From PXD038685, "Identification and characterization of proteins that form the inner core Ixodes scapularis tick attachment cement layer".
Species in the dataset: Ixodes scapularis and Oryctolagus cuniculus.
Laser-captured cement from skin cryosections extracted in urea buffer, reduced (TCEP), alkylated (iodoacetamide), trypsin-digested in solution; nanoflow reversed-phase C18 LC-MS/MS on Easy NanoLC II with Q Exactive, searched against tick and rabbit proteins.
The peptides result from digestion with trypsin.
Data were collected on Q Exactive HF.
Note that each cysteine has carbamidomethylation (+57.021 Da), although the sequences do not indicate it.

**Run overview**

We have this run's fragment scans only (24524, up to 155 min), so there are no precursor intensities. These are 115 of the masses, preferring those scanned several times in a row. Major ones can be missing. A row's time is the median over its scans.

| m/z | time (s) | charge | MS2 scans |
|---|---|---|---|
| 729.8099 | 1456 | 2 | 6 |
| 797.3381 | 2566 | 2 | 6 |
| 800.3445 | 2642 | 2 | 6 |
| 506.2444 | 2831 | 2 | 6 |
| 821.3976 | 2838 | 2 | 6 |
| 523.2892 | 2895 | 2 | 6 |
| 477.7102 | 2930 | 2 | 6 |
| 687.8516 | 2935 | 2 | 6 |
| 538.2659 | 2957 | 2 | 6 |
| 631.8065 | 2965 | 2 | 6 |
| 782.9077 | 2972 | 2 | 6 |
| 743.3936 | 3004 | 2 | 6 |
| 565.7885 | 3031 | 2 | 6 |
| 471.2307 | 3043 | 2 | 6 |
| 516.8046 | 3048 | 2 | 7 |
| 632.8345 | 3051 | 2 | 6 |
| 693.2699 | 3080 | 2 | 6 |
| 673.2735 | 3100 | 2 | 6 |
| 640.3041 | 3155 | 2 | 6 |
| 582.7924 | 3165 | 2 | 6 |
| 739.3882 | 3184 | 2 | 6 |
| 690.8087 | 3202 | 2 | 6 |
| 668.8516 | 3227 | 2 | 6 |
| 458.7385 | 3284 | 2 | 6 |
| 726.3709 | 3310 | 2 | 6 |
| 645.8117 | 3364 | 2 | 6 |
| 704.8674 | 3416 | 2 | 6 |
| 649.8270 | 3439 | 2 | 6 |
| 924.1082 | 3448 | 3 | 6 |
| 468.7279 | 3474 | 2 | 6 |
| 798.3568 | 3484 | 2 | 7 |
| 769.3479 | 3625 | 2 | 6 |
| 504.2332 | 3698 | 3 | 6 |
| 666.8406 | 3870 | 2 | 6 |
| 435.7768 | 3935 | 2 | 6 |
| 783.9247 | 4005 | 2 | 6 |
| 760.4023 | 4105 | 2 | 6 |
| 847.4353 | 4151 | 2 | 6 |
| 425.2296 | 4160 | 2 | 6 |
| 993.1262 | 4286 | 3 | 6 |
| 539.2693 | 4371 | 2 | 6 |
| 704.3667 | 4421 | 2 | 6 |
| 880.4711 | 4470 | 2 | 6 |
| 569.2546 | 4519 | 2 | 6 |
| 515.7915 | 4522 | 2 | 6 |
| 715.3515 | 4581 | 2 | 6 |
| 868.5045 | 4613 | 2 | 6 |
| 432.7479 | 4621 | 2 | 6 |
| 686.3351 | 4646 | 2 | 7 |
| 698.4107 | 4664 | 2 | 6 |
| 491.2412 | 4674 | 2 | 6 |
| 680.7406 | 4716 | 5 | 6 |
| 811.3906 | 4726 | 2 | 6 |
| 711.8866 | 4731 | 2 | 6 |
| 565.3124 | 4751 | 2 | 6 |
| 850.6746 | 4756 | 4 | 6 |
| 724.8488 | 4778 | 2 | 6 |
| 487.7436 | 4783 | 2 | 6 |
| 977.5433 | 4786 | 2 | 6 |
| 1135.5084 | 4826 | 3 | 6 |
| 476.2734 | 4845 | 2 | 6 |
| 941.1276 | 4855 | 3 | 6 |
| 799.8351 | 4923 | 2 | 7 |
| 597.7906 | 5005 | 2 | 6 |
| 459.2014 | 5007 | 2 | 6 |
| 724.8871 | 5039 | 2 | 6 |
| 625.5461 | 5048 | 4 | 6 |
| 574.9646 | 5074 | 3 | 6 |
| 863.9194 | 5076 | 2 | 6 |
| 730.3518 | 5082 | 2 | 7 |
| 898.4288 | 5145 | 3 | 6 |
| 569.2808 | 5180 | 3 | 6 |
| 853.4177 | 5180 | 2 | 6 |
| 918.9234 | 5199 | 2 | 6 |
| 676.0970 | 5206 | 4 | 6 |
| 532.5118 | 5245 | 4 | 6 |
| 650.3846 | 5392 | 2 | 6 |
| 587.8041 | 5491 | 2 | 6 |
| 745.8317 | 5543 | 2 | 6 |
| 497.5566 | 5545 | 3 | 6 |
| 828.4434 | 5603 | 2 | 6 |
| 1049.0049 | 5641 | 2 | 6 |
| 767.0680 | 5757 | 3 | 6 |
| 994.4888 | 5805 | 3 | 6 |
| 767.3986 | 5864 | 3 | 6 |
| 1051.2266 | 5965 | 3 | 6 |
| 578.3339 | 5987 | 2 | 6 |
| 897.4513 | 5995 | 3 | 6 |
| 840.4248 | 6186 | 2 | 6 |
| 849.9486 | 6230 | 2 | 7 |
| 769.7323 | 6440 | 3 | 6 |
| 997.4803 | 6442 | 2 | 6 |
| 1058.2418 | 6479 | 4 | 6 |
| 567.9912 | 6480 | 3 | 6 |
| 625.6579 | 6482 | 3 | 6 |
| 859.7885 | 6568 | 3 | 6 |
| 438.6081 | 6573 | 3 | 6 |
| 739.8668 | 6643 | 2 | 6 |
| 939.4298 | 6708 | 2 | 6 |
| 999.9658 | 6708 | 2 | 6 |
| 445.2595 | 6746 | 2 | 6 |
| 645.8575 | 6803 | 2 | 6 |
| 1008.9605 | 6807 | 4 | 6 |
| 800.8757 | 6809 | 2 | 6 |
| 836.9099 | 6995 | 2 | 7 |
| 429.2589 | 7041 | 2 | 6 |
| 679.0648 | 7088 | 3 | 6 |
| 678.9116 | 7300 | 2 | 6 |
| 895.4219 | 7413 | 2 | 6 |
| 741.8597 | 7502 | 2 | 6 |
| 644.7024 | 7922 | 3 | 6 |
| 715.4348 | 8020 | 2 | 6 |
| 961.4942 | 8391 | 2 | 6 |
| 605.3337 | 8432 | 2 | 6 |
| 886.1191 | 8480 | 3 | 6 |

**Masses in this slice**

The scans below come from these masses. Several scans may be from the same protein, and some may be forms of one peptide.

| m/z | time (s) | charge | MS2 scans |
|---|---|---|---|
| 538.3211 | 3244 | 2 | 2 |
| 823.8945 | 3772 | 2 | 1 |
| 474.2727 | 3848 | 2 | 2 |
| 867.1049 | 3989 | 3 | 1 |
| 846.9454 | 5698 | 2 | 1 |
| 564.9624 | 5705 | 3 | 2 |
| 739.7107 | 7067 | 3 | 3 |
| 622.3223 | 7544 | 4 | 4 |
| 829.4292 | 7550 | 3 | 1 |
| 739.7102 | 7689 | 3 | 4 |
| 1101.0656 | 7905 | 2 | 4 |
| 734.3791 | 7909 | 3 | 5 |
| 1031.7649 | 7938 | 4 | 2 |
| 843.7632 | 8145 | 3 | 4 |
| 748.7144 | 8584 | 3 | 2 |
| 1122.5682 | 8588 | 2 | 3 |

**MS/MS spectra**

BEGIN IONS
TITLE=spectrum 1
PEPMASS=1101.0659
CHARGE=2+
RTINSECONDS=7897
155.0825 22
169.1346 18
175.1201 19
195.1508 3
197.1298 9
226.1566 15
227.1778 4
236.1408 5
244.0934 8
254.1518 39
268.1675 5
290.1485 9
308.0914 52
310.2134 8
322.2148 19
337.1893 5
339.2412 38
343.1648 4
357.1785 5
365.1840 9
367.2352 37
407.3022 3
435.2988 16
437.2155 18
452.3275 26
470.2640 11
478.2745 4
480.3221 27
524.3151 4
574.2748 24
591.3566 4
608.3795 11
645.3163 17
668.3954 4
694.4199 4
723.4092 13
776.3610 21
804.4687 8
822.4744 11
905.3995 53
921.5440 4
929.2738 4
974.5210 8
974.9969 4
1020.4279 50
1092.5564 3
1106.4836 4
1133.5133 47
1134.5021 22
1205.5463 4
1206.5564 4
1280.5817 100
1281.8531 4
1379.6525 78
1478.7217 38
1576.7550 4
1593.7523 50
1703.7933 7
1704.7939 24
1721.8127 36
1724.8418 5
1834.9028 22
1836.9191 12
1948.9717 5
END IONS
Candidates: {"GPVLIQDVVFLDEMAHFDR": 0.99}
Protein: Catalase (A0A4D5RXB2)
Fragment matches:
mz,ion
155.0825,b2
169.1346,int. PV-CO
175.1201,y1
197.1298,int. PV
226.1566,a3
227.1778,int. LI
236.1408,b3-H2O
244.0934,int. QD
254.1518,b3
290.1485,y2
310.2134,int. PVL
339.2412,a4
343.1648,int. QDV
357.1785,int. IQD
367.2352,b4
437.2155,y3
452.3275,a5
470.2640,int. LIQD
480.3221,b5
574.2748,y4
591.3566,b6-NH3
608.3795,b6
645.3163,y5
723.4092,b7
776.3610,y6
804.4687,b8-H2O
822.4744,b8
905.3995,y7
921.5440,b9
1020.4279,y8
1092.5564,precursor-NH3++
1133.5133,y9
1280.5817,y10
1379.6525,y11
1478.7217,y12
1593.7523,y13
1703.7933,y14-H2O
1704.7939,y14-NH3
1721.8127,y14
1834.9028,y15

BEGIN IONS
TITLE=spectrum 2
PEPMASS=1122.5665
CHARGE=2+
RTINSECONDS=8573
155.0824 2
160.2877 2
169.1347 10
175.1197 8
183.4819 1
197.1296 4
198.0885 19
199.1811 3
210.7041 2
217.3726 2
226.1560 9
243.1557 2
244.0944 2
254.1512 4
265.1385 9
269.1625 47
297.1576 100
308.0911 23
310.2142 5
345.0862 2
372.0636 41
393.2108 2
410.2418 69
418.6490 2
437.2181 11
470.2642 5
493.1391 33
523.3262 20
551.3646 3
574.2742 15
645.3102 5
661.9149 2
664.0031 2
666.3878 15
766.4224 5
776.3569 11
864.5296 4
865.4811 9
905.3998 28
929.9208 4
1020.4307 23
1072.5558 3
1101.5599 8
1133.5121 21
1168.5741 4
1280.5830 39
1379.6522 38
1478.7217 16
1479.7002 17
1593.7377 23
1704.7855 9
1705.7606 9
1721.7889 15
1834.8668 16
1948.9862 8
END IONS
Against scan 1, the neutral mass is about 43.00 Da heavier. The peaks in common include scan 1's y7, y8, y9, y10, y11, y12, y13 and y14. Shifted by that mass: that scan's b2 to 198.0885, b3 to 297.1576, b4 to 410.2418, b5 to 523.3262, b7 to 766.4224.
Candidates: {"[Carbamyl]-GPVLIQDVVFLDEMAHFDR": 0.85, "anything else": 0.15}
Protein: Catalase (A0A4D5RXB2)
Fragment matches:
mz,ion
169.1347,int. PV-CO
175.1197,y1
197.1296,int. PV
198.0885,b2
244.0944,int. QD
269.1625,a3
297.1576,b3
310.2142,int. PVL
410.2418,b4
437.2181,y3
470.2642,int. LIQD
523.3262,b5
574.2742,y4
645.3102,y5
666.3878,int. PVLIQD
766.4224,b7
776.3569,y6
865.4811,b8
905.3998,y7
1020.4307,y8
1072.5558,y18++
1133.5121,y9
1280.5830,y10
1379.6522,y11
1478.7217,y12
1593.7377,y13
1704.7855,y14-NH3
1721.7889,y14

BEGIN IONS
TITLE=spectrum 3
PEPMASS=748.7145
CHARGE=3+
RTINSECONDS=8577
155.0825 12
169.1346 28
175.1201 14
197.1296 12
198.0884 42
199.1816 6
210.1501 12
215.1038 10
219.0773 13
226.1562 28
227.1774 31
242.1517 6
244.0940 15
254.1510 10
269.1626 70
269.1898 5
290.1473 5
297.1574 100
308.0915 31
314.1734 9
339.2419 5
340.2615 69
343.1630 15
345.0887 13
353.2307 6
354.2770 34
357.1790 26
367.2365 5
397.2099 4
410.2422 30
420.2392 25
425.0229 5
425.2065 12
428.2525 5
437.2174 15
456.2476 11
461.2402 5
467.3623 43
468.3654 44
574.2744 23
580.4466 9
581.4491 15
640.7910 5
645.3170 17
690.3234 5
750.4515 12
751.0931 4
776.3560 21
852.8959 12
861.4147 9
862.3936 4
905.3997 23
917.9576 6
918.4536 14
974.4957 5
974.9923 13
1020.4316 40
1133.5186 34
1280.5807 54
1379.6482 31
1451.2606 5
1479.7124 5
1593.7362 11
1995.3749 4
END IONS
Same neutral mass as scan 2, in a different charge state and at about the same time. Recurring here: scan 2's y5, y6, y7, y8, y9, y10, y11 and y13.
Candidates: {"[Carbamyl]-GPVLIQDVVFLDEMAHFDR": 0.85, "anything else": 0.15}
Protein: Catalase (A0A4D5RXB2)
Fragment matches:
mz,ion
169.1346,int. PV-CO
175.1201,y1
197.1296,int. PV
198.0884,b2
199.1816,int. LI-CO
215.1038,int. DV
227.1774,int. LI
242.1517,int. IQ
244.0940,int. QD
269.1626,a3
290.1473,y2
297.1574,b3
314.1734,int. DVV
343.1630,int. QDV
357.1790,int. IQD
410.2422,b4
437.2174,y3
456.2476,int. IQDV
461.2402,int. DVVF
574.2744,y4
640.7910,y10++
645.3170,y5
690.3234,y11++
776.3560,y6
852.8959,y14-NH3++
861.4147,y14++
905.3997,y7
917.9576,y15++
974.4957,y16++
1020.4316,y8
1133.5186,y9
1280.5807,y10
1379.6482,y11
1593.7362,y13

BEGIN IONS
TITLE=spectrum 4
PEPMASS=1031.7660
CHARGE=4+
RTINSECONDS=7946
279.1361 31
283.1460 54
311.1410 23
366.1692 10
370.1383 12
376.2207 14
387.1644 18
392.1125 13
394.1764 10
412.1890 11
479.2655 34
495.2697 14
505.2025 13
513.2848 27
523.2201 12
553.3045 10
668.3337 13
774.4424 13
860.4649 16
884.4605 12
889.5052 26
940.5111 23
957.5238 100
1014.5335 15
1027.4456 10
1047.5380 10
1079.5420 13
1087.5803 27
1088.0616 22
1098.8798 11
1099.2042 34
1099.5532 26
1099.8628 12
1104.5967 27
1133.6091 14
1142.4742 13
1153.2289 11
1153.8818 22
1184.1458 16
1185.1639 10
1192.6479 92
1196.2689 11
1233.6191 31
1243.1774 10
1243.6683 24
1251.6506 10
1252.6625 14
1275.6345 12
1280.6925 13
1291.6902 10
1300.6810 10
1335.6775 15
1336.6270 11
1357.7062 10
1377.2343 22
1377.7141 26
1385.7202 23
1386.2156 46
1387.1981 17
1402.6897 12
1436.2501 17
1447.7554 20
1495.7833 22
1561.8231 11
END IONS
Candidates: {"FYTEEGNWDLVGNNTPIFFIRDPFFFPSFIHTQK": 0.90}
Protein: Catalase (A0A4D5RXB2)
Fragment matches:
mz,ion
283.1460,a2
311.1410,b2
376.2207,y3
387.1644,int. GNNT
394.1764,b3-H2O
412.1890,b3
479.2655,y8++
495.2697,y4-H2O
513.2848,y4
523.2201,b4-H2O
860.4649,y7
940.5111,y15++
957.5238,y8
1087.5803,y17++
1104.5967,y9
1142.4742,b9
1184.1458,y19-NH3++
1192.6479,y19++
1243.1774,y20++
1243.6683,y20++ 13C
1251.6506,y10
1252.6625,y10 13C
1291.6902,y21-NH3++
1377.2343,y23-NH3++
1385.7202,y23++
1386.2156,y23++ 13C
1495.7833,y12

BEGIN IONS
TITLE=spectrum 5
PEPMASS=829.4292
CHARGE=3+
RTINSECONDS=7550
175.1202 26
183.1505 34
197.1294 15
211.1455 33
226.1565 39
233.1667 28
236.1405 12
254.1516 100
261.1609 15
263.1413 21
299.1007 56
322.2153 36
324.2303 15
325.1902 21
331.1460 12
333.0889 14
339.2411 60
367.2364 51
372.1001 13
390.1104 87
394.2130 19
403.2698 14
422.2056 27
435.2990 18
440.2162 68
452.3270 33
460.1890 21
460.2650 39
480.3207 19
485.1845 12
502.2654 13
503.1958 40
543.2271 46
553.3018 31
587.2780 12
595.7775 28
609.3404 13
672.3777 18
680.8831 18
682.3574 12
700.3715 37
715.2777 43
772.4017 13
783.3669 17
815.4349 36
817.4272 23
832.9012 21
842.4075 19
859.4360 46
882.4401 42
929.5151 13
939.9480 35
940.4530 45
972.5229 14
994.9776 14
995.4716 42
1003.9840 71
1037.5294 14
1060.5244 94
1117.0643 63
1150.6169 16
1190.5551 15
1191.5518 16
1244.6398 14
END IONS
Relative to scan 1, the neutral mass is about 285.15 Da heavier. Recurring here: scan 1's b3, b4, b5 and y1. Moved by the same mass: scan 1's y7 to 1190.5551 (y9 here).
Candidates: {"GPVLIQDVVFLDEMAHFDRER": 0.99}
Protein: Catalase (A0A4D5RXB2)
Fragment matches:
mz,ion
175.1202,y1
226.1565,a3
236.1405,b3-H2O
254.1516,b3
339.2411,a4
367.2364,b4
452.3270,a5
460.2650,y3
480.3207,b5
595.7775,y9++
783.3669,y12++
832.9012,y13++
882.4401,y14++
939.9480,y15++
940.4530,y15++ 13C
994.9776,y16-H2O++
995.4716,y16-NH3++
1003.9840,y16++
1060.5244,y17++
1117.0643,y18++
1190.5551,y9
1191.5518,y9 13C

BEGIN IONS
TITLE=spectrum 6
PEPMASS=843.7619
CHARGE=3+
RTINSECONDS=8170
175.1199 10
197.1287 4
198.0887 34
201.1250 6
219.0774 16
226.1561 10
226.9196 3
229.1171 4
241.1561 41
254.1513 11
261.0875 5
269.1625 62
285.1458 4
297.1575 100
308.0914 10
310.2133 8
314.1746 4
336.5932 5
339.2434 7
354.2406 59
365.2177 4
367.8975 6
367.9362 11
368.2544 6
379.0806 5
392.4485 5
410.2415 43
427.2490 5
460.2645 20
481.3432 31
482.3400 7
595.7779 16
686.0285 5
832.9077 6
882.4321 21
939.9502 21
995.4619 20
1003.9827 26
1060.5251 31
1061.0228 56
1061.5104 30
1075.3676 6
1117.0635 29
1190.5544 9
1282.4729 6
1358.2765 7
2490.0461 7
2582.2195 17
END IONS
Against scan 5, this peptide measures about 43.00 Da heavier. Recurring here: scan 5's y9, y9++, y13++, y14++, y15++, y16++, y17++ and y18++. Shifted by that mass: that scan's b3 to 297.1575, b4 to 410.2415.
Candidates: {"[Carbamyl]-GPVLIQDVVFLDEMAHFDRER": 0.85, "anything else": 0.15}
Protein: Catalase (A0A4D5RXB2)
Fragment matches:
mz,ion
175.1199,y1
197.1287,int. PV
198.0887,b2
269.1625,a3
297.1575,b3
310.2133,int. PVL
314.1746,int. DVV
410.2415,b4
460.2645,y3
595.7779,y9++
832.9077,y13++
882.4321,y14++
939.9502,y15++
995.4619,y16-NH3++
1003.9827,y16++
1060.5251,y17++
1061.0228,y17++ 13C
1061.5104,y8
1117.0635,y18++
1190.5544,y9

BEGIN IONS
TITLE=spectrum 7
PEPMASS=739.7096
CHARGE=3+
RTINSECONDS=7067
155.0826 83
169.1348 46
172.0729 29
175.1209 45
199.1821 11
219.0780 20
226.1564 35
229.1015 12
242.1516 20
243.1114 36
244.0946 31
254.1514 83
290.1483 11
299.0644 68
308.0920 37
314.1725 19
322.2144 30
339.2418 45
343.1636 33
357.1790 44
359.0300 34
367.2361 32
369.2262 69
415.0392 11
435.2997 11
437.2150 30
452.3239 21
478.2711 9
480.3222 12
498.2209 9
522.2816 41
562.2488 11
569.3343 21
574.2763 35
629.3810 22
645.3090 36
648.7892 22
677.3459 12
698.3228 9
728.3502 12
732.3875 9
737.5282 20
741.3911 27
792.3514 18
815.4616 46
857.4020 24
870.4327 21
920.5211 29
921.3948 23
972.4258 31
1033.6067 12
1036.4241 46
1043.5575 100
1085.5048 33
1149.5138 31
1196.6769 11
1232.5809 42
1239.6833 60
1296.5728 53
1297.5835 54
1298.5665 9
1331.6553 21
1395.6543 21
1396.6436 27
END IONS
Relative to scan 1, this peptide measures about 15.99 Da heavier. Shared peaks include scan 1's b3, b4, b5, y1, y2, y3, y4 and y5. Moved by the same mass: that scan's y6 to 792.3514, y7 to 921.3948, y8 to 1036.4241, y9 to 1149.5138, y10 to 1296.5728.
Candidates: {"GPVLIQDVVFLDEM[Oxidation]AHFDR": 0.99}
Protein: Catalase (A0A4D5RXB2)
Fragment matches:
mz,ion
155.0826,b2
175.1209,y1
226.1564,a3
254.1514,b3
290.1483,y2
314.1725,int. DVV
339.2418,a4
343.1636,int. QDV
357.1790,int. IQD
367.2361,b4
437.2150,y3
452.3239,a5
480.3222,b5
574.2763,y4
645.3090,y5
648.7892,y10++
698.3228,y11++
728.3502,y6-CH4SO
792.3514,y6
857.4020,y7-CH4SO
921.3948,y7
972.4258,y8-CH4SO
1036.4241,y8
1085.5048,y9-CH4SO
1149.5138,y9
1232.5809,y10-CH4SO
1296.5728,y10
1297.5835,y10 13C
1331.6553,y11-CH4SO
1395.6543,y11

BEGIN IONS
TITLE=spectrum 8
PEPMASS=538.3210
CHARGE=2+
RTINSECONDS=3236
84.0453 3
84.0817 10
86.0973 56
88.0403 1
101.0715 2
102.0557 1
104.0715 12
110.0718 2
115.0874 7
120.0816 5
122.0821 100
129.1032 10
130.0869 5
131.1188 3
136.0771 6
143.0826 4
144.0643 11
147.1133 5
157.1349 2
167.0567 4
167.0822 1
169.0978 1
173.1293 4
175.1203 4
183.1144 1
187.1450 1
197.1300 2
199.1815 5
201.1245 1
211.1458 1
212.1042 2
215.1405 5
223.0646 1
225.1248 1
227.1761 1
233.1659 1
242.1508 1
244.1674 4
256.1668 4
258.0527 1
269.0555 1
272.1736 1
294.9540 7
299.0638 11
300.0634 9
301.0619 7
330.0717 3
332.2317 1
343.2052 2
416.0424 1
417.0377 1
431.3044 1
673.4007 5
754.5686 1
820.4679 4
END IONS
Candidates: {"AAIFNQVGKK": 0.99}
Protein: a variant or close relative of Catalase (A0A4D5RXB2)
Fragment matches:
mz,ion
84.0453,immonium Q-NH3
84.0817,immonium K-NH3
86.0973,immonium L/I
101.0715,immonium Q
115.0874,a2
120.0816,immonium F
129.1032,y1-H2O
130.0869,y1-NH3
143.0826,b2
147.1133,y1
256.1668,b3
332.2317,y3
431.3044,y4
673.4007,y6
820.4679,y7

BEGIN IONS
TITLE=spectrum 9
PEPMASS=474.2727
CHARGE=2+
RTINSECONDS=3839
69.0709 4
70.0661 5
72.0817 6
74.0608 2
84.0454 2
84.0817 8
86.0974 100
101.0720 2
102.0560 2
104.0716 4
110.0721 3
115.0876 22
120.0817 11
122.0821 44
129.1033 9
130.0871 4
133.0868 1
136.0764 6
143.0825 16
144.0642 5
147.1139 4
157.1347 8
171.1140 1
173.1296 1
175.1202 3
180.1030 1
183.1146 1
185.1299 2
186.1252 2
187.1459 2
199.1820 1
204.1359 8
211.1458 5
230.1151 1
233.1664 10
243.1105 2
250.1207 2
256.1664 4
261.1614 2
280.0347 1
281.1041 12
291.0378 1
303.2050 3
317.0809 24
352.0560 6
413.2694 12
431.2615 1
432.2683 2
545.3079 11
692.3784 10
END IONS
Against scan 8, the neutral mass is about 128.10 Da lighter. Recurring here: scan 8's b2, b3 and y1. Moved by the same mass: that scan's y3 to 204.1359 (y2 here), y4 to 303.2050 (y3 here), y6 to 545.3079 (y5 here), y7 to 692.3784 (y6 here).
Candidates: {"AAIFNQVGK": 0.99}
Protein: a variant or close relative of Catalase (A0A4D5RXB2)
Fragment matches:
mz,ion
72.0817,immonium V
84.0454,immonium Q-NH3
84.0817,immonium K-NH3
86.0974,immonium L/I
101.0720,immonium Q
115.0876,a2
120.0817,immonium F
129.1033,y1-H2O
130.0871,y1-NH3
143.0825,b2
147.1139,y1
157.1347,int. AI-CO
185.1299,int. AI
186.1252,y2-H2O
204.1359,y2
233.1664,int. IF-CO
243.1105,int. NQ
256.1664,b3
261.1614,int. IF
303.2050,y3
431.2615,y4
545.3079,y5
692.3784,y6

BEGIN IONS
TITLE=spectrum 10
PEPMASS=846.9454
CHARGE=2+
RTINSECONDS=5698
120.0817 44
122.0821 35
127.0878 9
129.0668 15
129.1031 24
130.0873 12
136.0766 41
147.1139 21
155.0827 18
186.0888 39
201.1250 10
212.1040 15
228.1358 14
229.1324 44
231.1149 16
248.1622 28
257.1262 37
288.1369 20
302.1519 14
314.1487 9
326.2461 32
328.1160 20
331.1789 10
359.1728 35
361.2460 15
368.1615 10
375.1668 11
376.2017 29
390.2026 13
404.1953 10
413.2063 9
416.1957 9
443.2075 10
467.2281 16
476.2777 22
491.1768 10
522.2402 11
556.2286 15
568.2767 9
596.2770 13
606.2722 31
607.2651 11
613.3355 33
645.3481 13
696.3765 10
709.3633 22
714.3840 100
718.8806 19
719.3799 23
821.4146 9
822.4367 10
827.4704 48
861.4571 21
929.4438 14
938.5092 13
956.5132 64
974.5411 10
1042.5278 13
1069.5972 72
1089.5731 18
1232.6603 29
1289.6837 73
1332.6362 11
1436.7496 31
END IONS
Candidates: {"GAGAFGYLEITHDITK": 0.90}
Protein: Catalase (A0A4D5RXB2)
Fragment matches:
mz,ion
120.0817,immonium F
129.0668,b2
129.1031,y1-H2O
130.0873,y1-NH3
136.0766,immonium Y
147.1139,y1
186.0888,b3
229.1324,a4
248.1622,y2
257.1262,b4
361.2460,y3
368.1615,int. FGY
376.2017,a5
404.1953,b5
443.2075,b6-H2O
467.2281,int. ITHD
476.2777,y4
606.2722,b7-H2O
613.3355,y5
645.3481,y11++
696.3765,y6-H2O
714.3840,y6
718.8806,y12++
719.3799,y12++ 13C
827.4704,y7
938.5092,y8-H2O
956.5132,y8
1069.5972,y9
1232.6603,y10
1289.6837,y11
1332.6362,b13
1436.7496,y12
Likely interfering peptide: YPDDIDLFPAGVNEK/2 at m/z 846.91, with y3 390.2026, y8 861.4571, y9 974.5411, y10 1089.5731

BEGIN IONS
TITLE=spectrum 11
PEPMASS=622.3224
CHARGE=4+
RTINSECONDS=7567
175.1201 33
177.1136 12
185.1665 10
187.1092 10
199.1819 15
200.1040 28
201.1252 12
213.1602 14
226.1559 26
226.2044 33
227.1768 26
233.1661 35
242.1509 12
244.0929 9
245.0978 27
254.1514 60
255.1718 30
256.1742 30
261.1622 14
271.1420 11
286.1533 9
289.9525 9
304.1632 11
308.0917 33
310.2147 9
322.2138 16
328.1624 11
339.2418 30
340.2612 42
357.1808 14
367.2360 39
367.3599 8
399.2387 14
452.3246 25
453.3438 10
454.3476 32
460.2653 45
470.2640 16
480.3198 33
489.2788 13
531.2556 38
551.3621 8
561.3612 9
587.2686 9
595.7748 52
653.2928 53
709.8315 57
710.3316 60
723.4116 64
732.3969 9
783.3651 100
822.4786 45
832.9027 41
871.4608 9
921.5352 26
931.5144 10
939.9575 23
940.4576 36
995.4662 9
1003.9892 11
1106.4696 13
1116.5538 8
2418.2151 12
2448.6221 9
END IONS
Same neutral mass as scan 5, in a different charge state and at about the same time. Recurring here: that scan's b5, y1, y3, y9++, y12++, y13++, y15++ and y16++.
Candidates: {"GPVLIQDVVFLDEMAHFDRER": 0.99}
Protein: Catalase (A0A4D5RXB2)
Fragment matches:
mz,ion
175.1201,y1
185.1665,int. VL-CO
199.1819,int. LI-CO
213.1602,int. VL
226.1559,a3
227.1768,int. LI
233.1661,int. FL-CO
242.1509,int. IQ
244.0929,int. QD
254.1514,b3
261.1622,int. FL
286.1533,y2-H2O
304.1632,y2
310.2147,int. PVL
339.2418,a4
357.1808,int. IQD
367.2360,b4
452.3246,a5
460.2653,y3
470.2640,int. LIQD
480.3198,b5
531.2556,y8++
551.3621,int. PVLIQ
587.2686,y9-NH3++
595.7748,y9++
653.2928,y10++
709.8315,y11++
710.3316,y11++ 13C
723.4116,b7
783.3651,y12++
822.4786,b8
832.9027,y13++
921.5352,b9
939.9575,y15++
940.4576,y15++ 13C
995.4662,y16-NH3++
1003.9892,y16++

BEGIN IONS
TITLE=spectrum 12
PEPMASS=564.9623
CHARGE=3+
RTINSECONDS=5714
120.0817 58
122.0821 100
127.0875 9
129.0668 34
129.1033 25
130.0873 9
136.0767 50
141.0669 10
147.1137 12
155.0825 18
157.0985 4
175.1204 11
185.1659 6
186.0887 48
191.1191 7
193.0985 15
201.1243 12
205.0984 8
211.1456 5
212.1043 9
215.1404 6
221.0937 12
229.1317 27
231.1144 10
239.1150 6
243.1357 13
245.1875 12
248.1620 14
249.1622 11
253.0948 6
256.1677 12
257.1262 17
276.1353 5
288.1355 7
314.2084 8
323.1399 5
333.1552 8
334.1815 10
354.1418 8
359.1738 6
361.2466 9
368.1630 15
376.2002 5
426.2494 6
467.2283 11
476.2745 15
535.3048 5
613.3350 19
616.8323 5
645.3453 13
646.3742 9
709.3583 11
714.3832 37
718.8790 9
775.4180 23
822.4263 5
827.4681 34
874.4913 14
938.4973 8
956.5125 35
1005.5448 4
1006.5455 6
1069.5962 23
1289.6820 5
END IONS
Same neutral mass as scan 10, at another charge and at about the same time. The peaks in common include that scan's y5, y6, y7, y8, y9, y11, y11++ and y12++.
Candidates: {"GAGAFGYLEITHDITK": 0.99}
Protein: Catalase (A0A4D5RXB2)
Fragment matches:
mz,ion
120.0817,immonium F
129.0668,b2
129.1033,y1-H2O
130.0873,y1-NH3
136.0767,immonium Y
147.1137,y1
186.0887,b3
193.0985,int. GY-CO
205.0984,int. FG
215.1404,int. IT
221.0937,int. GY
229.1317,a4
239.1150,b4-H2O
243.1357,int. LE
248.1620,y2
253.0948,int. HD
257.1262,b4
276.1353,int. GAF
333.1552,int. GAFG
354.1418,int. THD
361.2466,y3
368.1630,int. FGY
467.2283,int. ITHD
476.2745,y4
535.3048,y9++
613.3350,y5
616.8323,y10++
645.3453,y11++
714.3832,y6
718.8790,y12++
827.4681,y7
938.4973,y8-H2O
956.5125,y8
1069.5962,y9
1289.6820,y11

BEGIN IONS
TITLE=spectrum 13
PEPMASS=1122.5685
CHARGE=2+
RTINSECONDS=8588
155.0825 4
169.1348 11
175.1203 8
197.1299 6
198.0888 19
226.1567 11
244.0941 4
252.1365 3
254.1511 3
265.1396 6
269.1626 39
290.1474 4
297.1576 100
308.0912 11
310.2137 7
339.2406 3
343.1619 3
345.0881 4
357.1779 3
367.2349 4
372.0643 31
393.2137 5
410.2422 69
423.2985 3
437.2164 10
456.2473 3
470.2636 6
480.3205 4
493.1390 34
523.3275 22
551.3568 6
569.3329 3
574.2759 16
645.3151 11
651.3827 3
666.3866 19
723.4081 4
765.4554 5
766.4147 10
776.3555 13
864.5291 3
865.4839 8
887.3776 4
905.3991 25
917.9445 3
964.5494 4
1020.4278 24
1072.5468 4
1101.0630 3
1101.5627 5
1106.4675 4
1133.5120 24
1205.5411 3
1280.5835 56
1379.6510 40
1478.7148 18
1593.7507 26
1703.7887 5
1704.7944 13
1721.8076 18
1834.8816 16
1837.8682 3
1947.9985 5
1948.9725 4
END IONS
Same neutral mass as scan 3, at another charge and at about the same time. Recurring here: that scan's y6, y7, y8, y9, y10, y11, y13 and y15++.
Candidates: {"[Carbamyl]-GPVLIQDVVFLDEMAHFDR": 0.90}
Protein: Catalase (A0A4D5RXB2)
Fragment matches:
mz,ion
169.1348,int. PV-CO
175.1203,y1
197.1299,int. PV
198.0888,b2
244.0941,int. QD
269.1626,a3
290.1474,y2
297.1576,b3
310.2137,int. PVL
343.1619,int. QDV
357.1779,int. IQD
410.2422,b4
423.2985,int. PVLI
437.2164,y3
456.2473,int. IQDV
470.2636,int. LIQD
523.3275,b5
551.3568,int. PVLIQ
574.2759,y4
645.3151,y5
651.3827,b6
666.3866,int. PVLIQD
766.4147,b7
776.3555,y6
865.4839,b8
905.3991,y7
917.9445,y15++
964.5494,b9
1020.4278,y8
1072.5468,y18++
1133.5120,y9
1280.5835,y10
1379.6510,y11
1478.7148,y12
1593.7507,y13
1703.7887,y14-H2O
1704.7944,y14-NH3
1721.8076,y14
1834.8816,y15

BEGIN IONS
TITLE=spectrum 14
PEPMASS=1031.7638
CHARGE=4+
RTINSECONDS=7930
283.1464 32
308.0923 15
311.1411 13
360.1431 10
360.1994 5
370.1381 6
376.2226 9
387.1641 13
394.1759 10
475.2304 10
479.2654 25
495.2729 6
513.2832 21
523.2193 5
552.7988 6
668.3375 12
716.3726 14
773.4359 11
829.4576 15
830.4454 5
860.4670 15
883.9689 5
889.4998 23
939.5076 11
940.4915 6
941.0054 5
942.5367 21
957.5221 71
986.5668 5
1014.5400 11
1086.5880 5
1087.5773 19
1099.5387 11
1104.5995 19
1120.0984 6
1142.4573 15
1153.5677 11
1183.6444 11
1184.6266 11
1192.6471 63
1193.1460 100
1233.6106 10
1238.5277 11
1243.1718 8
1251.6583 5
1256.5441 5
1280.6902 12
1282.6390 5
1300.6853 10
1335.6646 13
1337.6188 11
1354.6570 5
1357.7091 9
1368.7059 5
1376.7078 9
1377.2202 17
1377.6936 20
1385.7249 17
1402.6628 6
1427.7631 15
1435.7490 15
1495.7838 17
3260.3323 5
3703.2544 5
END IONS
The same precursor as scan 4 and at about the same time. Shared peaks include scan 4's y9, y10, y12, y15++, y17++, y19++, y20++ and y23++.
Candidates: {"FYTEEGNWDLVGNNTPIFFIRDPFFFPSFIHTQK": 0.90}
Protein: Catalase (A0A4D5RXB2)
Fragment matches:
mz,ion
283.1464,a2
311.1411,b2
360.1431,int. TEE
376.2226,y3
387.1641,int. GNNT
394.1759,b3-H2O
479.2654,y8++
495.2729,y4-H2O
513.2832,y4
523.2193,b4-H2O
552.7988,y9++
773.4359,y6
860.4670,y7
883.9689,y14++
939.5076,y8-H2O
940.4915,y15++
957.5221,y8
1086.5880,y9-H2O
1087.5773,y17++
1104.5995,y9
1142.4573,b9
1183.6444,y19-H2O++
1192.6471,y19++
1193.1460,y19++ 13C
1238.5277,b10-NH3
1243.1718,y20++
1251.6583,y10
1354.6570,b23-H2O++
1376.7078,y23-H2O++
1377.2202,y23-NH3++
1385.7249,y23++
1495.7838,y12

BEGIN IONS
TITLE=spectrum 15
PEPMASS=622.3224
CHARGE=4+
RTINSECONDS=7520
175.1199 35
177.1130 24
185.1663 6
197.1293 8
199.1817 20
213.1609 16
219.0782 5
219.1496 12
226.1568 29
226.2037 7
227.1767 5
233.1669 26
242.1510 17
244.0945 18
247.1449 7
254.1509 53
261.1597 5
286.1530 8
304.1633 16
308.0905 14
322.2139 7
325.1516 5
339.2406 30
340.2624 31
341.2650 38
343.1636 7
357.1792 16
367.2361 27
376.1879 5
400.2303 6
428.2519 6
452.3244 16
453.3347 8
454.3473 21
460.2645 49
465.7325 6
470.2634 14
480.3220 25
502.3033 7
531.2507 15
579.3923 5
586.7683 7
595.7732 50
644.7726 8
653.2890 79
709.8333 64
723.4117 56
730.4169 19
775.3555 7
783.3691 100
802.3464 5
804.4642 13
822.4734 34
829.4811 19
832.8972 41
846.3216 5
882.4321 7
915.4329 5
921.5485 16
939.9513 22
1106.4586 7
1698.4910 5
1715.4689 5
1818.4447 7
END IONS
The same precursor as scan 11. The peaks in common include that scan's y3, y8++, y9++, y10++, y11++, y12++, y13++ and y15++.
Candidates: {"GPVLIQDVVFLDEMAHFDRER": 0.99}
Protein: Catalase (A0A4D5RXB2)
Fragment matches:
mz,ion
175.1199,y1
185.1663,int. VL-CO
197.1293,int. PV
199.1817,int. LI-CO
213.1609,int. VL
219.1496,int. VF-CO
226.1568,a3
227.1767,int. LI
233.1669,int. FL-CO
242.1510,int. IQ
244.0945,int. QD
247.1449,int. VF
254.1509,b3
261.1597,int. FL
286.1530,y2-H2O
304.1633,y2
339.2406,a4
343.1636,int. QDV
357.1792,int. IQD
367.2361,b4
376.1879,int. FLD
452.3244,a5
460.2645,y3
465.7325,y7++
470.2634,int. LIQD
480.3220,b5
531.2507,y8++
586.7683,y9-H2O++
595.7732,y9++
644.7726,y10-NH3++
653.2890,y10++
709.8333,y11++
723.4117,b7
783.3691,y12++
804.4642,b8-H2O
822.4734,b8
832.8972,y13++
882.4321,y14++
921.5485,b9
939.9513,y15++

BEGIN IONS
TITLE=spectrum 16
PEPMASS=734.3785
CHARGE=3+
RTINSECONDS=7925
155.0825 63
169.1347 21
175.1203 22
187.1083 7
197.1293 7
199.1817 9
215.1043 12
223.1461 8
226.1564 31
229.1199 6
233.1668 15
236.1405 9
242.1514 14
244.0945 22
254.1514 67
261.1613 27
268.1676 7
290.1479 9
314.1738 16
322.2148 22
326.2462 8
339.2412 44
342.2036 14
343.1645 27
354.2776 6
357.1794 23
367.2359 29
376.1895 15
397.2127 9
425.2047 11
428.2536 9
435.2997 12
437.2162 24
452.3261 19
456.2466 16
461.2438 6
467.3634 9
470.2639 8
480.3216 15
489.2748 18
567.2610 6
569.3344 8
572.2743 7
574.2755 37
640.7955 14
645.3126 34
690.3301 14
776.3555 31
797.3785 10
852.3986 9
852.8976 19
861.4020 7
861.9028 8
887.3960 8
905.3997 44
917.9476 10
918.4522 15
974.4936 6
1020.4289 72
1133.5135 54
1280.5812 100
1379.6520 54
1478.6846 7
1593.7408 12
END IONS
Same neutral mass as scan 1, at another charge and at about the same time. Shared peaks include that scan's y5, y6, y7, y8, y9, y10, y11 and y13.
Candidates: {"GPVLIQDVVFLDEMAHFDR": 0.99}
Protein: Catalase (A0A4D5RXB2)
Fragment matches:
mz,ion
155.0825,b2
169.1347,int. PV-CO
175.1203,y1
187.1083,int. DV-CO
197.1293,int. PV
215.1043,int. DV
226.1564,a3
229.1199,int. LD
233.1668,int. FL-CO
236.1405,b3-H2O
242.1514,int. IQ
244.0945,int. QD
254.1514,b3
261.1613,int. FL
290.1479,y2
314.1738,int. DVV
326.2462,int. VLI
339.2412,a4
343.1645,int. QDV
357.1794,int. IQD
367.2359,b4
376.1895,int. FLD
437.2162,y3
452.3261,a5
456.2466,int. IQDV
461.2438,int. DVVF
470.2639,int. LIQD
480.3216,b5
567.2610,y9++
574.2755,y4
640.7955,y10++
645.3126,y5
690.3301,y11++
776.3555,y6
797.3785,y13++
852.3986,y14-H2O++
852.8976,y14-NH3++
861.4020,y14++
861.9028,y14++ 13C
887.3960,y7-H2O
905.3997,y7
917.9476,y15++
918.4522,y15++ 13C
974.4936,y16++
1020.4289,y8
1133.5135,y9
1280.5812,y10
1379.6520,y11
1593.7408,y13

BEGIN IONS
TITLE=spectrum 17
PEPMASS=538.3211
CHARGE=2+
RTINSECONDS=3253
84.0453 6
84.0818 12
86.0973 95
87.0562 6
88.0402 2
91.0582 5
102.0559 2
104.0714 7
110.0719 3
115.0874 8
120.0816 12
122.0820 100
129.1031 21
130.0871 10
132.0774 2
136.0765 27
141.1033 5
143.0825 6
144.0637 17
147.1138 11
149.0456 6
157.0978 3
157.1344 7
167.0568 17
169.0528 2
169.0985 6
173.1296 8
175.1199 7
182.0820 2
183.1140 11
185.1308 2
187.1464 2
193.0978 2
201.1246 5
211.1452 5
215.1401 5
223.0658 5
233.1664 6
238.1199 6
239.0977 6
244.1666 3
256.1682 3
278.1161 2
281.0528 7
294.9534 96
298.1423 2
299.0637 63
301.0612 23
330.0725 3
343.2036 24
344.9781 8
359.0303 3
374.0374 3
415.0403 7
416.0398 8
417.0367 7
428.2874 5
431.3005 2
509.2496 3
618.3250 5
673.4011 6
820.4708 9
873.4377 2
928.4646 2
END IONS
The same precursor as scan 8 and at about the same time. The peaks in common include that scan's b2, b3, y1, y4, y6 and y7.
Candidates: {"AAIFNQVGKK": 0.98}
Protein: a variant or close relative of Catalase (A0A4D5RXB2)
Fragment matches:
mz,ion
84.0453,immonium Q-NH3
84.0818,immonium K-NH3
86.0973,immonium L/I
87.0562,immonium N
115.0874,a2
120.0816,immonium F
129.1031,y1-H2O
130.0871,y1-NH3
143.0825,b2
147.1138,y1
256.1682,b3
431.3005,y4
673.4011,y6
820.4708,y7

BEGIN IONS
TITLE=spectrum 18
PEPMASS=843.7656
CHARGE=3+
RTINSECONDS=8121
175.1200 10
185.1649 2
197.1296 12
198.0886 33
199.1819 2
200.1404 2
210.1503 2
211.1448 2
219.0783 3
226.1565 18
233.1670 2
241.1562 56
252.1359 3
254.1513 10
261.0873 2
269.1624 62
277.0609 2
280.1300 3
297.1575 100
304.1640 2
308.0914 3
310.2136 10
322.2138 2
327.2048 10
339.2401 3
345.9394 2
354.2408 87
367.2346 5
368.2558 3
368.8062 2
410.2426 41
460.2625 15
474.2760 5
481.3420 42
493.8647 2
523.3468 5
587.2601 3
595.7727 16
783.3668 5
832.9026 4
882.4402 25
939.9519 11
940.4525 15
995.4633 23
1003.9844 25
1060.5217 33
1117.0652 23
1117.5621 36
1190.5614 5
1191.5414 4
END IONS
The same precursor as scan 6. Shared peaks include scan 6's y3, y9++, y13++, y14++, y15++, y16++, y17++ and y18++.
Candidates: {"[Carbamyl]-GPVLIQDVVFLDEMAHFDRER": 0.85, "anything else": 0.15}
Protein: Catalase (A0A4D5RXB2)
Fragment matches:
mz,ion
175.1200,y1
197.1296,int. PV
198.0886,b2
269.1624,a3
297.1575,b3
304.1640,y2
310.2136,int. PVL
410.2426,b4
460.2625,y3
587.2601,y9-NH3++
595.7727,y9++
783.3668,y12++
832.9026,y13++
882.4402,y14++
939.9519,y15++
940.4525,y15++ 13C
995.4633,y16-NH3++
1003.9844,y16++
1060.5217,y17++
1117.0652,y18++
1117.5621,y18++ 13C

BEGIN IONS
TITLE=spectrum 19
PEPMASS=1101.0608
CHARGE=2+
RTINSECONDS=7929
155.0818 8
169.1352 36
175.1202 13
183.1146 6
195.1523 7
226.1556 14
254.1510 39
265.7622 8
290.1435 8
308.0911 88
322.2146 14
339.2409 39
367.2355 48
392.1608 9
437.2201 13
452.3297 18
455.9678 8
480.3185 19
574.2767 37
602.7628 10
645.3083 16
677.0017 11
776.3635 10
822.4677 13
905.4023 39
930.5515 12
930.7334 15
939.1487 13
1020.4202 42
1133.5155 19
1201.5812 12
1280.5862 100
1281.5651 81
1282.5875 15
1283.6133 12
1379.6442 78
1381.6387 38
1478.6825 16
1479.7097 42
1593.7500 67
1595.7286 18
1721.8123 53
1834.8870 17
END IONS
Same neutral mass as scan 16, in a different charge state and at about the same time. The peaks in common include that scan's y5, y6, y7, y8, y9, y10, y11 and y13.
Candidates: {"GPVLIQDVVFLDEMAHFDR": 0.99}
Protein: Catalase (A0A4D5RXB2)
Fragment matches:
mz,ion
155.0818,b2
175.1202,y1
226.1556,a3
254.1510,b3
290.1435,y2
339.2409,a4
367.2355,b4
437.2201,y3
480.3185,b5
574.2767,y4
645.3083,y5
776.3635,y6
822.4677,b8
905.4023,y7
1020.4202,y8
1133.5155,y9
1280.5862,y10
1379.6442,y11
1478.6825,y12
1593.7500,y13
1721.8123,y14
1834.8870,y15

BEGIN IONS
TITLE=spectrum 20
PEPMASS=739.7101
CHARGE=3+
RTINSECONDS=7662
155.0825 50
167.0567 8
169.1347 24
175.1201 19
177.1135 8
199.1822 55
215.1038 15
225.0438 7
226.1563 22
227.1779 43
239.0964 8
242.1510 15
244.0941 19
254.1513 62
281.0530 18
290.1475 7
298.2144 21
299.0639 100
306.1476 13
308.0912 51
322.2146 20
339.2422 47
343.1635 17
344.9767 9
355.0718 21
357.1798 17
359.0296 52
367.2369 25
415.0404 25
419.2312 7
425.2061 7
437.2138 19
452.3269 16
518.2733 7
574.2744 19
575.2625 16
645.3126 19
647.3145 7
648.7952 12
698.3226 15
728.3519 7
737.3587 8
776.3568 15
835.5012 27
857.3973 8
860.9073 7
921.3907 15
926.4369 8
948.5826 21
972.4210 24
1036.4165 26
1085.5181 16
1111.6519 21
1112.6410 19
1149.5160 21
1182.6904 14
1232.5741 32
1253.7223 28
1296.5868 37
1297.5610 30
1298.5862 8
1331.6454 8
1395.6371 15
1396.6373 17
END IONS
Same precursor as scan 7, but 10 min later. Recurring here: scan 7's y5, y7, y8, y9, y10, y10++, y11 and y11++.
Candidates: {"GPVLIQDVVFLDEM[Oxidation]AHFDR": 0.99}
Protein: Catalase (A0A4D5RXB2)
Fragment matches:
mz,ion
155.0825,b2
175.1201,y1
226.1563,a3
254.1513,b3
290.1475,y2
339.2422,a4
343.1635,int. QDV
357.1798,int. IQD
367.2369,b4
437.2138,y3
574.2744,y4
575.2625,y9++
645.3126,y5
648.7952,y10++
698.3226,y11++
728.3519,y6-CH4SO
857.3973,y7-CH4SO
860.9073,y14-NH3++
921.3907,y7
972.4210,y8-CH4SO
1036.4165,y8
1149.5160,y9
1232.5741,y10-CH4SO
1296.5868,y10
1331.6454,y11-CH4SO
1395.6371,y11
1396.6373,y11 13C
Likely interfering peptide: LLAAYLYEVALLK/2 at m/z 740.45, with b2 227.1779, b3 298.2144, y7 835.5012, y8 948.5826, y9 1111.6519, y10 1182.6904, y11 1253.7223

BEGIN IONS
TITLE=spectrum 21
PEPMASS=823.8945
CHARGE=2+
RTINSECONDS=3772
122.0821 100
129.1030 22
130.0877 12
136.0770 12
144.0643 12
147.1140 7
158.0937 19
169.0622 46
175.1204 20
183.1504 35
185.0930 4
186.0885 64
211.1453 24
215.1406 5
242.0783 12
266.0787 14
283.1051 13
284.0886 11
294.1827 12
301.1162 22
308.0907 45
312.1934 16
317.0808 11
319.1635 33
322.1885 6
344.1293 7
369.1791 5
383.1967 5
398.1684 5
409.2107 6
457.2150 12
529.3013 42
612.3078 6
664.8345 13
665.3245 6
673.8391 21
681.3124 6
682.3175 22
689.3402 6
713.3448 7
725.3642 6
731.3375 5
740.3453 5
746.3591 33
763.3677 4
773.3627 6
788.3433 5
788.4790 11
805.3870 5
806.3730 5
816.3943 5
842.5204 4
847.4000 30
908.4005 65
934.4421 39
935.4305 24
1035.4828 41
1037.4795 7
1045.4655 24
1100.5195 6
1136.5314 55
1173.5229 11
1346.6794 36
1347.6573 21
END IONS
Candidates: {"NADPLTTSTGCPIGDK": 0.99}
Protein: Catalase (A0A4D5RXB2)
Fragment matches:
mz,ion
129.1030,y1-H2O
130.0877,y1-NH3
147.1140,y1
158.0937,a2
169.0622,b2-NH3
183.1504,int. PL-CO
186.0885,b2
211.1453,int. PL
215.1406,int. LT
283.1051,b3-H2O
284.0886,b3-NH3
294.1827,int. PLT-H2O
301.1162,b3
312.1934,int. PLT
319.1635,y3
383.1967,int. PIGD
398.1684,b4
529.3013,y5
612.3078,b6
664.8345,y13-H2O++
665.3245,y13-NH3++
673.8391,y13++
689.3402,y6
713.3448,b7
746.3591,y7
847.4000,y8
934.4421,y9
1035.4828,y10
1136.5314,y11
1346.6794,y13
Likely interfering peptide: EMTIQHPESCYRP/2 at m/z 824.37, with b6 740.3453, y7 908.4005, y8 1045.4655, y9 1173.5229

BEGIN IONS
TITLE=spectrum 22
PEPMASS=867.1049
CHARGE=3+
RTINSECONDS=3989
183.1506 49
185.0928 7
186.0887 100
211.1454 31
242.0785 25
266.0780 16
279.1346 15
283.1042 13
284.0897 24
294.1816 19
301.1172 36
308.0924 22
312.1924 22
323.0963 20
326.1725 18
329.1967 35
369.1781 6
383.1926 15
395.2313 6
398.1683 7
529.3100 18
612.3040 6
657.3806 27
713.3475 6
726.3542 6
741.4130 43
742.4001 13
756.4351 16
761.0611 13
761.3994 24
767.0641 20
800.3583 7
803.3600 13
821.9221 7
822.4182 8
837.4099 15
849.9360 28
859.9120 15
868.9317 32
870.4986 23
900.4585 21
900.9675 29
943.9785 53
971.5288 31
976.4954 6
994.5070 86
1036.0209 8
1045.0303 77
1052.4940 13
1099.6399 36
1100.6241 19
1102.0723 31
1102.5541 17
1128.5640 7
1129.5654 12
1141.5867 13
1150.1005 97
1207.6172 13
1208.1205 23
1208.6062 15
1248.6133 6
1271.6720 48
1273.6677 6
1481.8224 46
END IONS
Against scan 21, the neutral mass is about 952.52 Da heavier. The peaks in common include scan 21's b2, b3, b4, b6 and b7. Moved by the same mass, divided by the ion's charge: that scan's y1 to 1099.6399 (y10 here), y3 to 1271.6720 (y12 here), y5 to 1481.8224 (y14 here), y13++ to 1150.1005 (y22++ here).
Candidates: {"NADPLTTSTGCPIGDKTNVQTVGPR": 0.99}
Protein: Catalase (A0A4D5RXB2)
Fragment matches:
mz,ion
183.1506,int. PL-CO
186.0887,b2
211.1454,int. PL
283.1042,b3-H2O
284.0897,b3-NH3
294.1816,int. PLT-H2O
301.1172,b3
312.1924,int. PLT
326.1725,int. DPL
329.1967,y3
383.1926,int. PIGD
398.1683,b4
529.3100,y5
612.3040,b6
657.3806,y6
713.3475,b7
741.4130,y14++
756.4351,y7
767.0641,y22+++
849.9360,y16++
870.4986,y8
900.4585,y17++
900.9675,y17++ 13C
943.9785,y18++
971.5288,y9
994.5070,y19++
1036.0209,y20-H2O++
1045.0303,y20++
1099.6399,y10
1141.5867,y22-NH3++
1150.1005,y22++
1207.6172,y23++
1208.1205,y23++ 13C
1271.6720,y12
1481.8224,y14

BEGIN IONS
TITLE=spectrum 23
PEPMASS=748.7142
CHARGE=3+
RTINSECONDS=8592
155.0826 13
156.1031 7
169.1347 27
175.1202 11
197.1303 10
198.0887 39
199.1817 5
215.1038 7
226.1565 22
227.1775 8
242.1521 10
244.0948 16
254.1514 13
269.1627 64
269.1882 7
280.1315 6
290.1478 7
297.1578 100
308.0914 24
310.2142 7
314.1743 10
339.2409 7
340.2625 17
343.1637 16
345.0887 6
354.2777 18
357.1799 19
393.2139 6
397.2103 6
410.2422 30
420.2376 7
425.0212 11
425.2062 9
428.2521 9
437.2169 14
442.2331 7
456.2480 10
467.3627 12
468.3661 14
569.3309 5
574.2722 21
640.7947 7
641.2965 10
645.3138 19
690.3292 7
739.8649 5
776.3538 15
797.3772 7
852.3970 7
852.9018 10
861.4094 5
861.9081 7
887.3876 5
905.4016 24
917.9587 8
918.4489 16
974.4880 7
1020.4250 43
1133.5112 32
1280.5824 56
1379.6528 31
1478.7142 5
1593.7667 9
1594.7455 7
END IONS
The same precursor as scan 3 and at about the same time. The peaks in common include scan 3's y9, y10, y10++, y11, y11++, y14++, y15++ and y16++.
Candidates: {"[Carbamyl]-GPVLIQDVVFLDEMAHFDR": 0.75, "anything else": 0.25}
Protein: Catalase (A0A4D5RXB2), if the peptide is right
Fragment matches:
mz,ion
169.1347,int. PV-CO
175.1202,y1
197.1303,int. PV
198.0887,b2
199.1817,int. LI-CO
215.1038,int. DV
227.1775,int. LI
242.1521,int. IQ
244.0948,int. QD
269.1627,a3
290.1478,y2
297.1578,b3
310.2142,int. PVL
314.1743,int. DVV
343.1637,int. QDV
357.1799,int. IQD
410.2422,b4
437.2169,y3
442.2331,int. QDVV
456.2480,int. IQDV
574.2722,y4
640.7947,y10++
641.2965,y10++ 13C
645.3138,y5
690.3292,y11++
739.8649,y12++
776.3538,y6
797.3772,y13++
852.3970,y14-H2O++
852.9018,y14-NH3++
861.4094,y14++
861.9081,y14++ 13C
887.3876,y7-H2O
905.4016,y7
917.9587,y15++
974.4880,y16++
1020.4250,y8
1133.5112,y9
1280.5824,y10
1379.6528,y11
1478.7142,y12

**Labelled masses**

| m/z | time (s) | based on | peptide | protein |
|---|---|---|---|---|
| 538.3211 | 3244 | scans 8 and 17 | AAIFNQVGKK | a variant or close relative of Catalase (A0A4D5RXB2) |
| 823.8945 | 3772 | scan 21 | NADPLTTSTGCPIGDK | Catalase (A0A4D5RXB2) |
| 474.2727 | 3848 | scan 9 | AAIFNQVGK | a variant or close relative of Catalase (A0A4D5RXB2) |
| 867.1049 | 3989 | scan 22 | NADPLTTSTGCPIGDKTNVQTVGPR | Catalase (A0A4D5RXB2) |
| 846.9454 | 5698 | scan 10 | GAGAFGYLEITHDITK | Catalase (A0A4D5RXB2) |
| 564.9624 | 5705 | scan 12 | GAGAFGYLEITHDITK | Catalase (A0A4D5RXB2) |
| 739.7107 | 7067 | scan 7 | GPVLIQDVVFLDEM[Oxidation]AHFDR | Catalase (A0A4D5RXB2) |
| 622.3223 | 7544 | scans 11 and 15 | GPVLIQDVVFLDEMAHFDRER | Catalase (A0A4D5RXB2) |
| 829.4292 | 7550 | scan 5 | GPVLIQDVVFLDEMAHFDRER | Catalase (A0A4D5RXB2) |
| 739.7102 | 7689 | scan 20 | GPVLIQDVVFLDEM[Oxidation]AHFDR | Catalase (A0A4D5RXB2) |
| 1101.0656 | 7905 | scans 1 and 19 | GPVLIQDVVFLDEMAHFDR | Catalase (A0A4D5RXB2) |
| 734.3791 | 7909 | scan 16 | GPVLIQDVVFLDEMAHFDR | Catalase (A0A4D5RXB2) |
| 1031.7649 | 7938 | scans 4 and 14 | FYTEEGNWDLVGNNTPIFFIRDPFFFPSFIHTQK | Catalase (A0A4D5RXB2) |
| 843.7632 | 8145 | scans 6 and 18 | [Carbamyl]-GPVLIQDVVFLDEMAHFDRER | Catalase (A0A4D5RXB2) |
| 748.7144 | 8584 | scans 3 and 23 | [Carbamyl]-GPVLIQDVVFLDEMAHFDR | Catalase (A0A4D5RXB2) |
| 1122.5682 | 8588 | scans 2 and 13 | [Carbamyl]-GPVLIQDVVFLDEMAHFDR | Catalase (A0A4D5RXB2) |

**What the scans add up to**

- Scans 1, 2, 3, 4, 5, 6, 7, 8, 9, 10, 11, 12, 13, 14, 15, 16, 17, 18, 19, 20, 21 and 22: 8 peptides of Catalase (A0A4D5RXB2) or of its close relatives. Scan 23 may belong here too.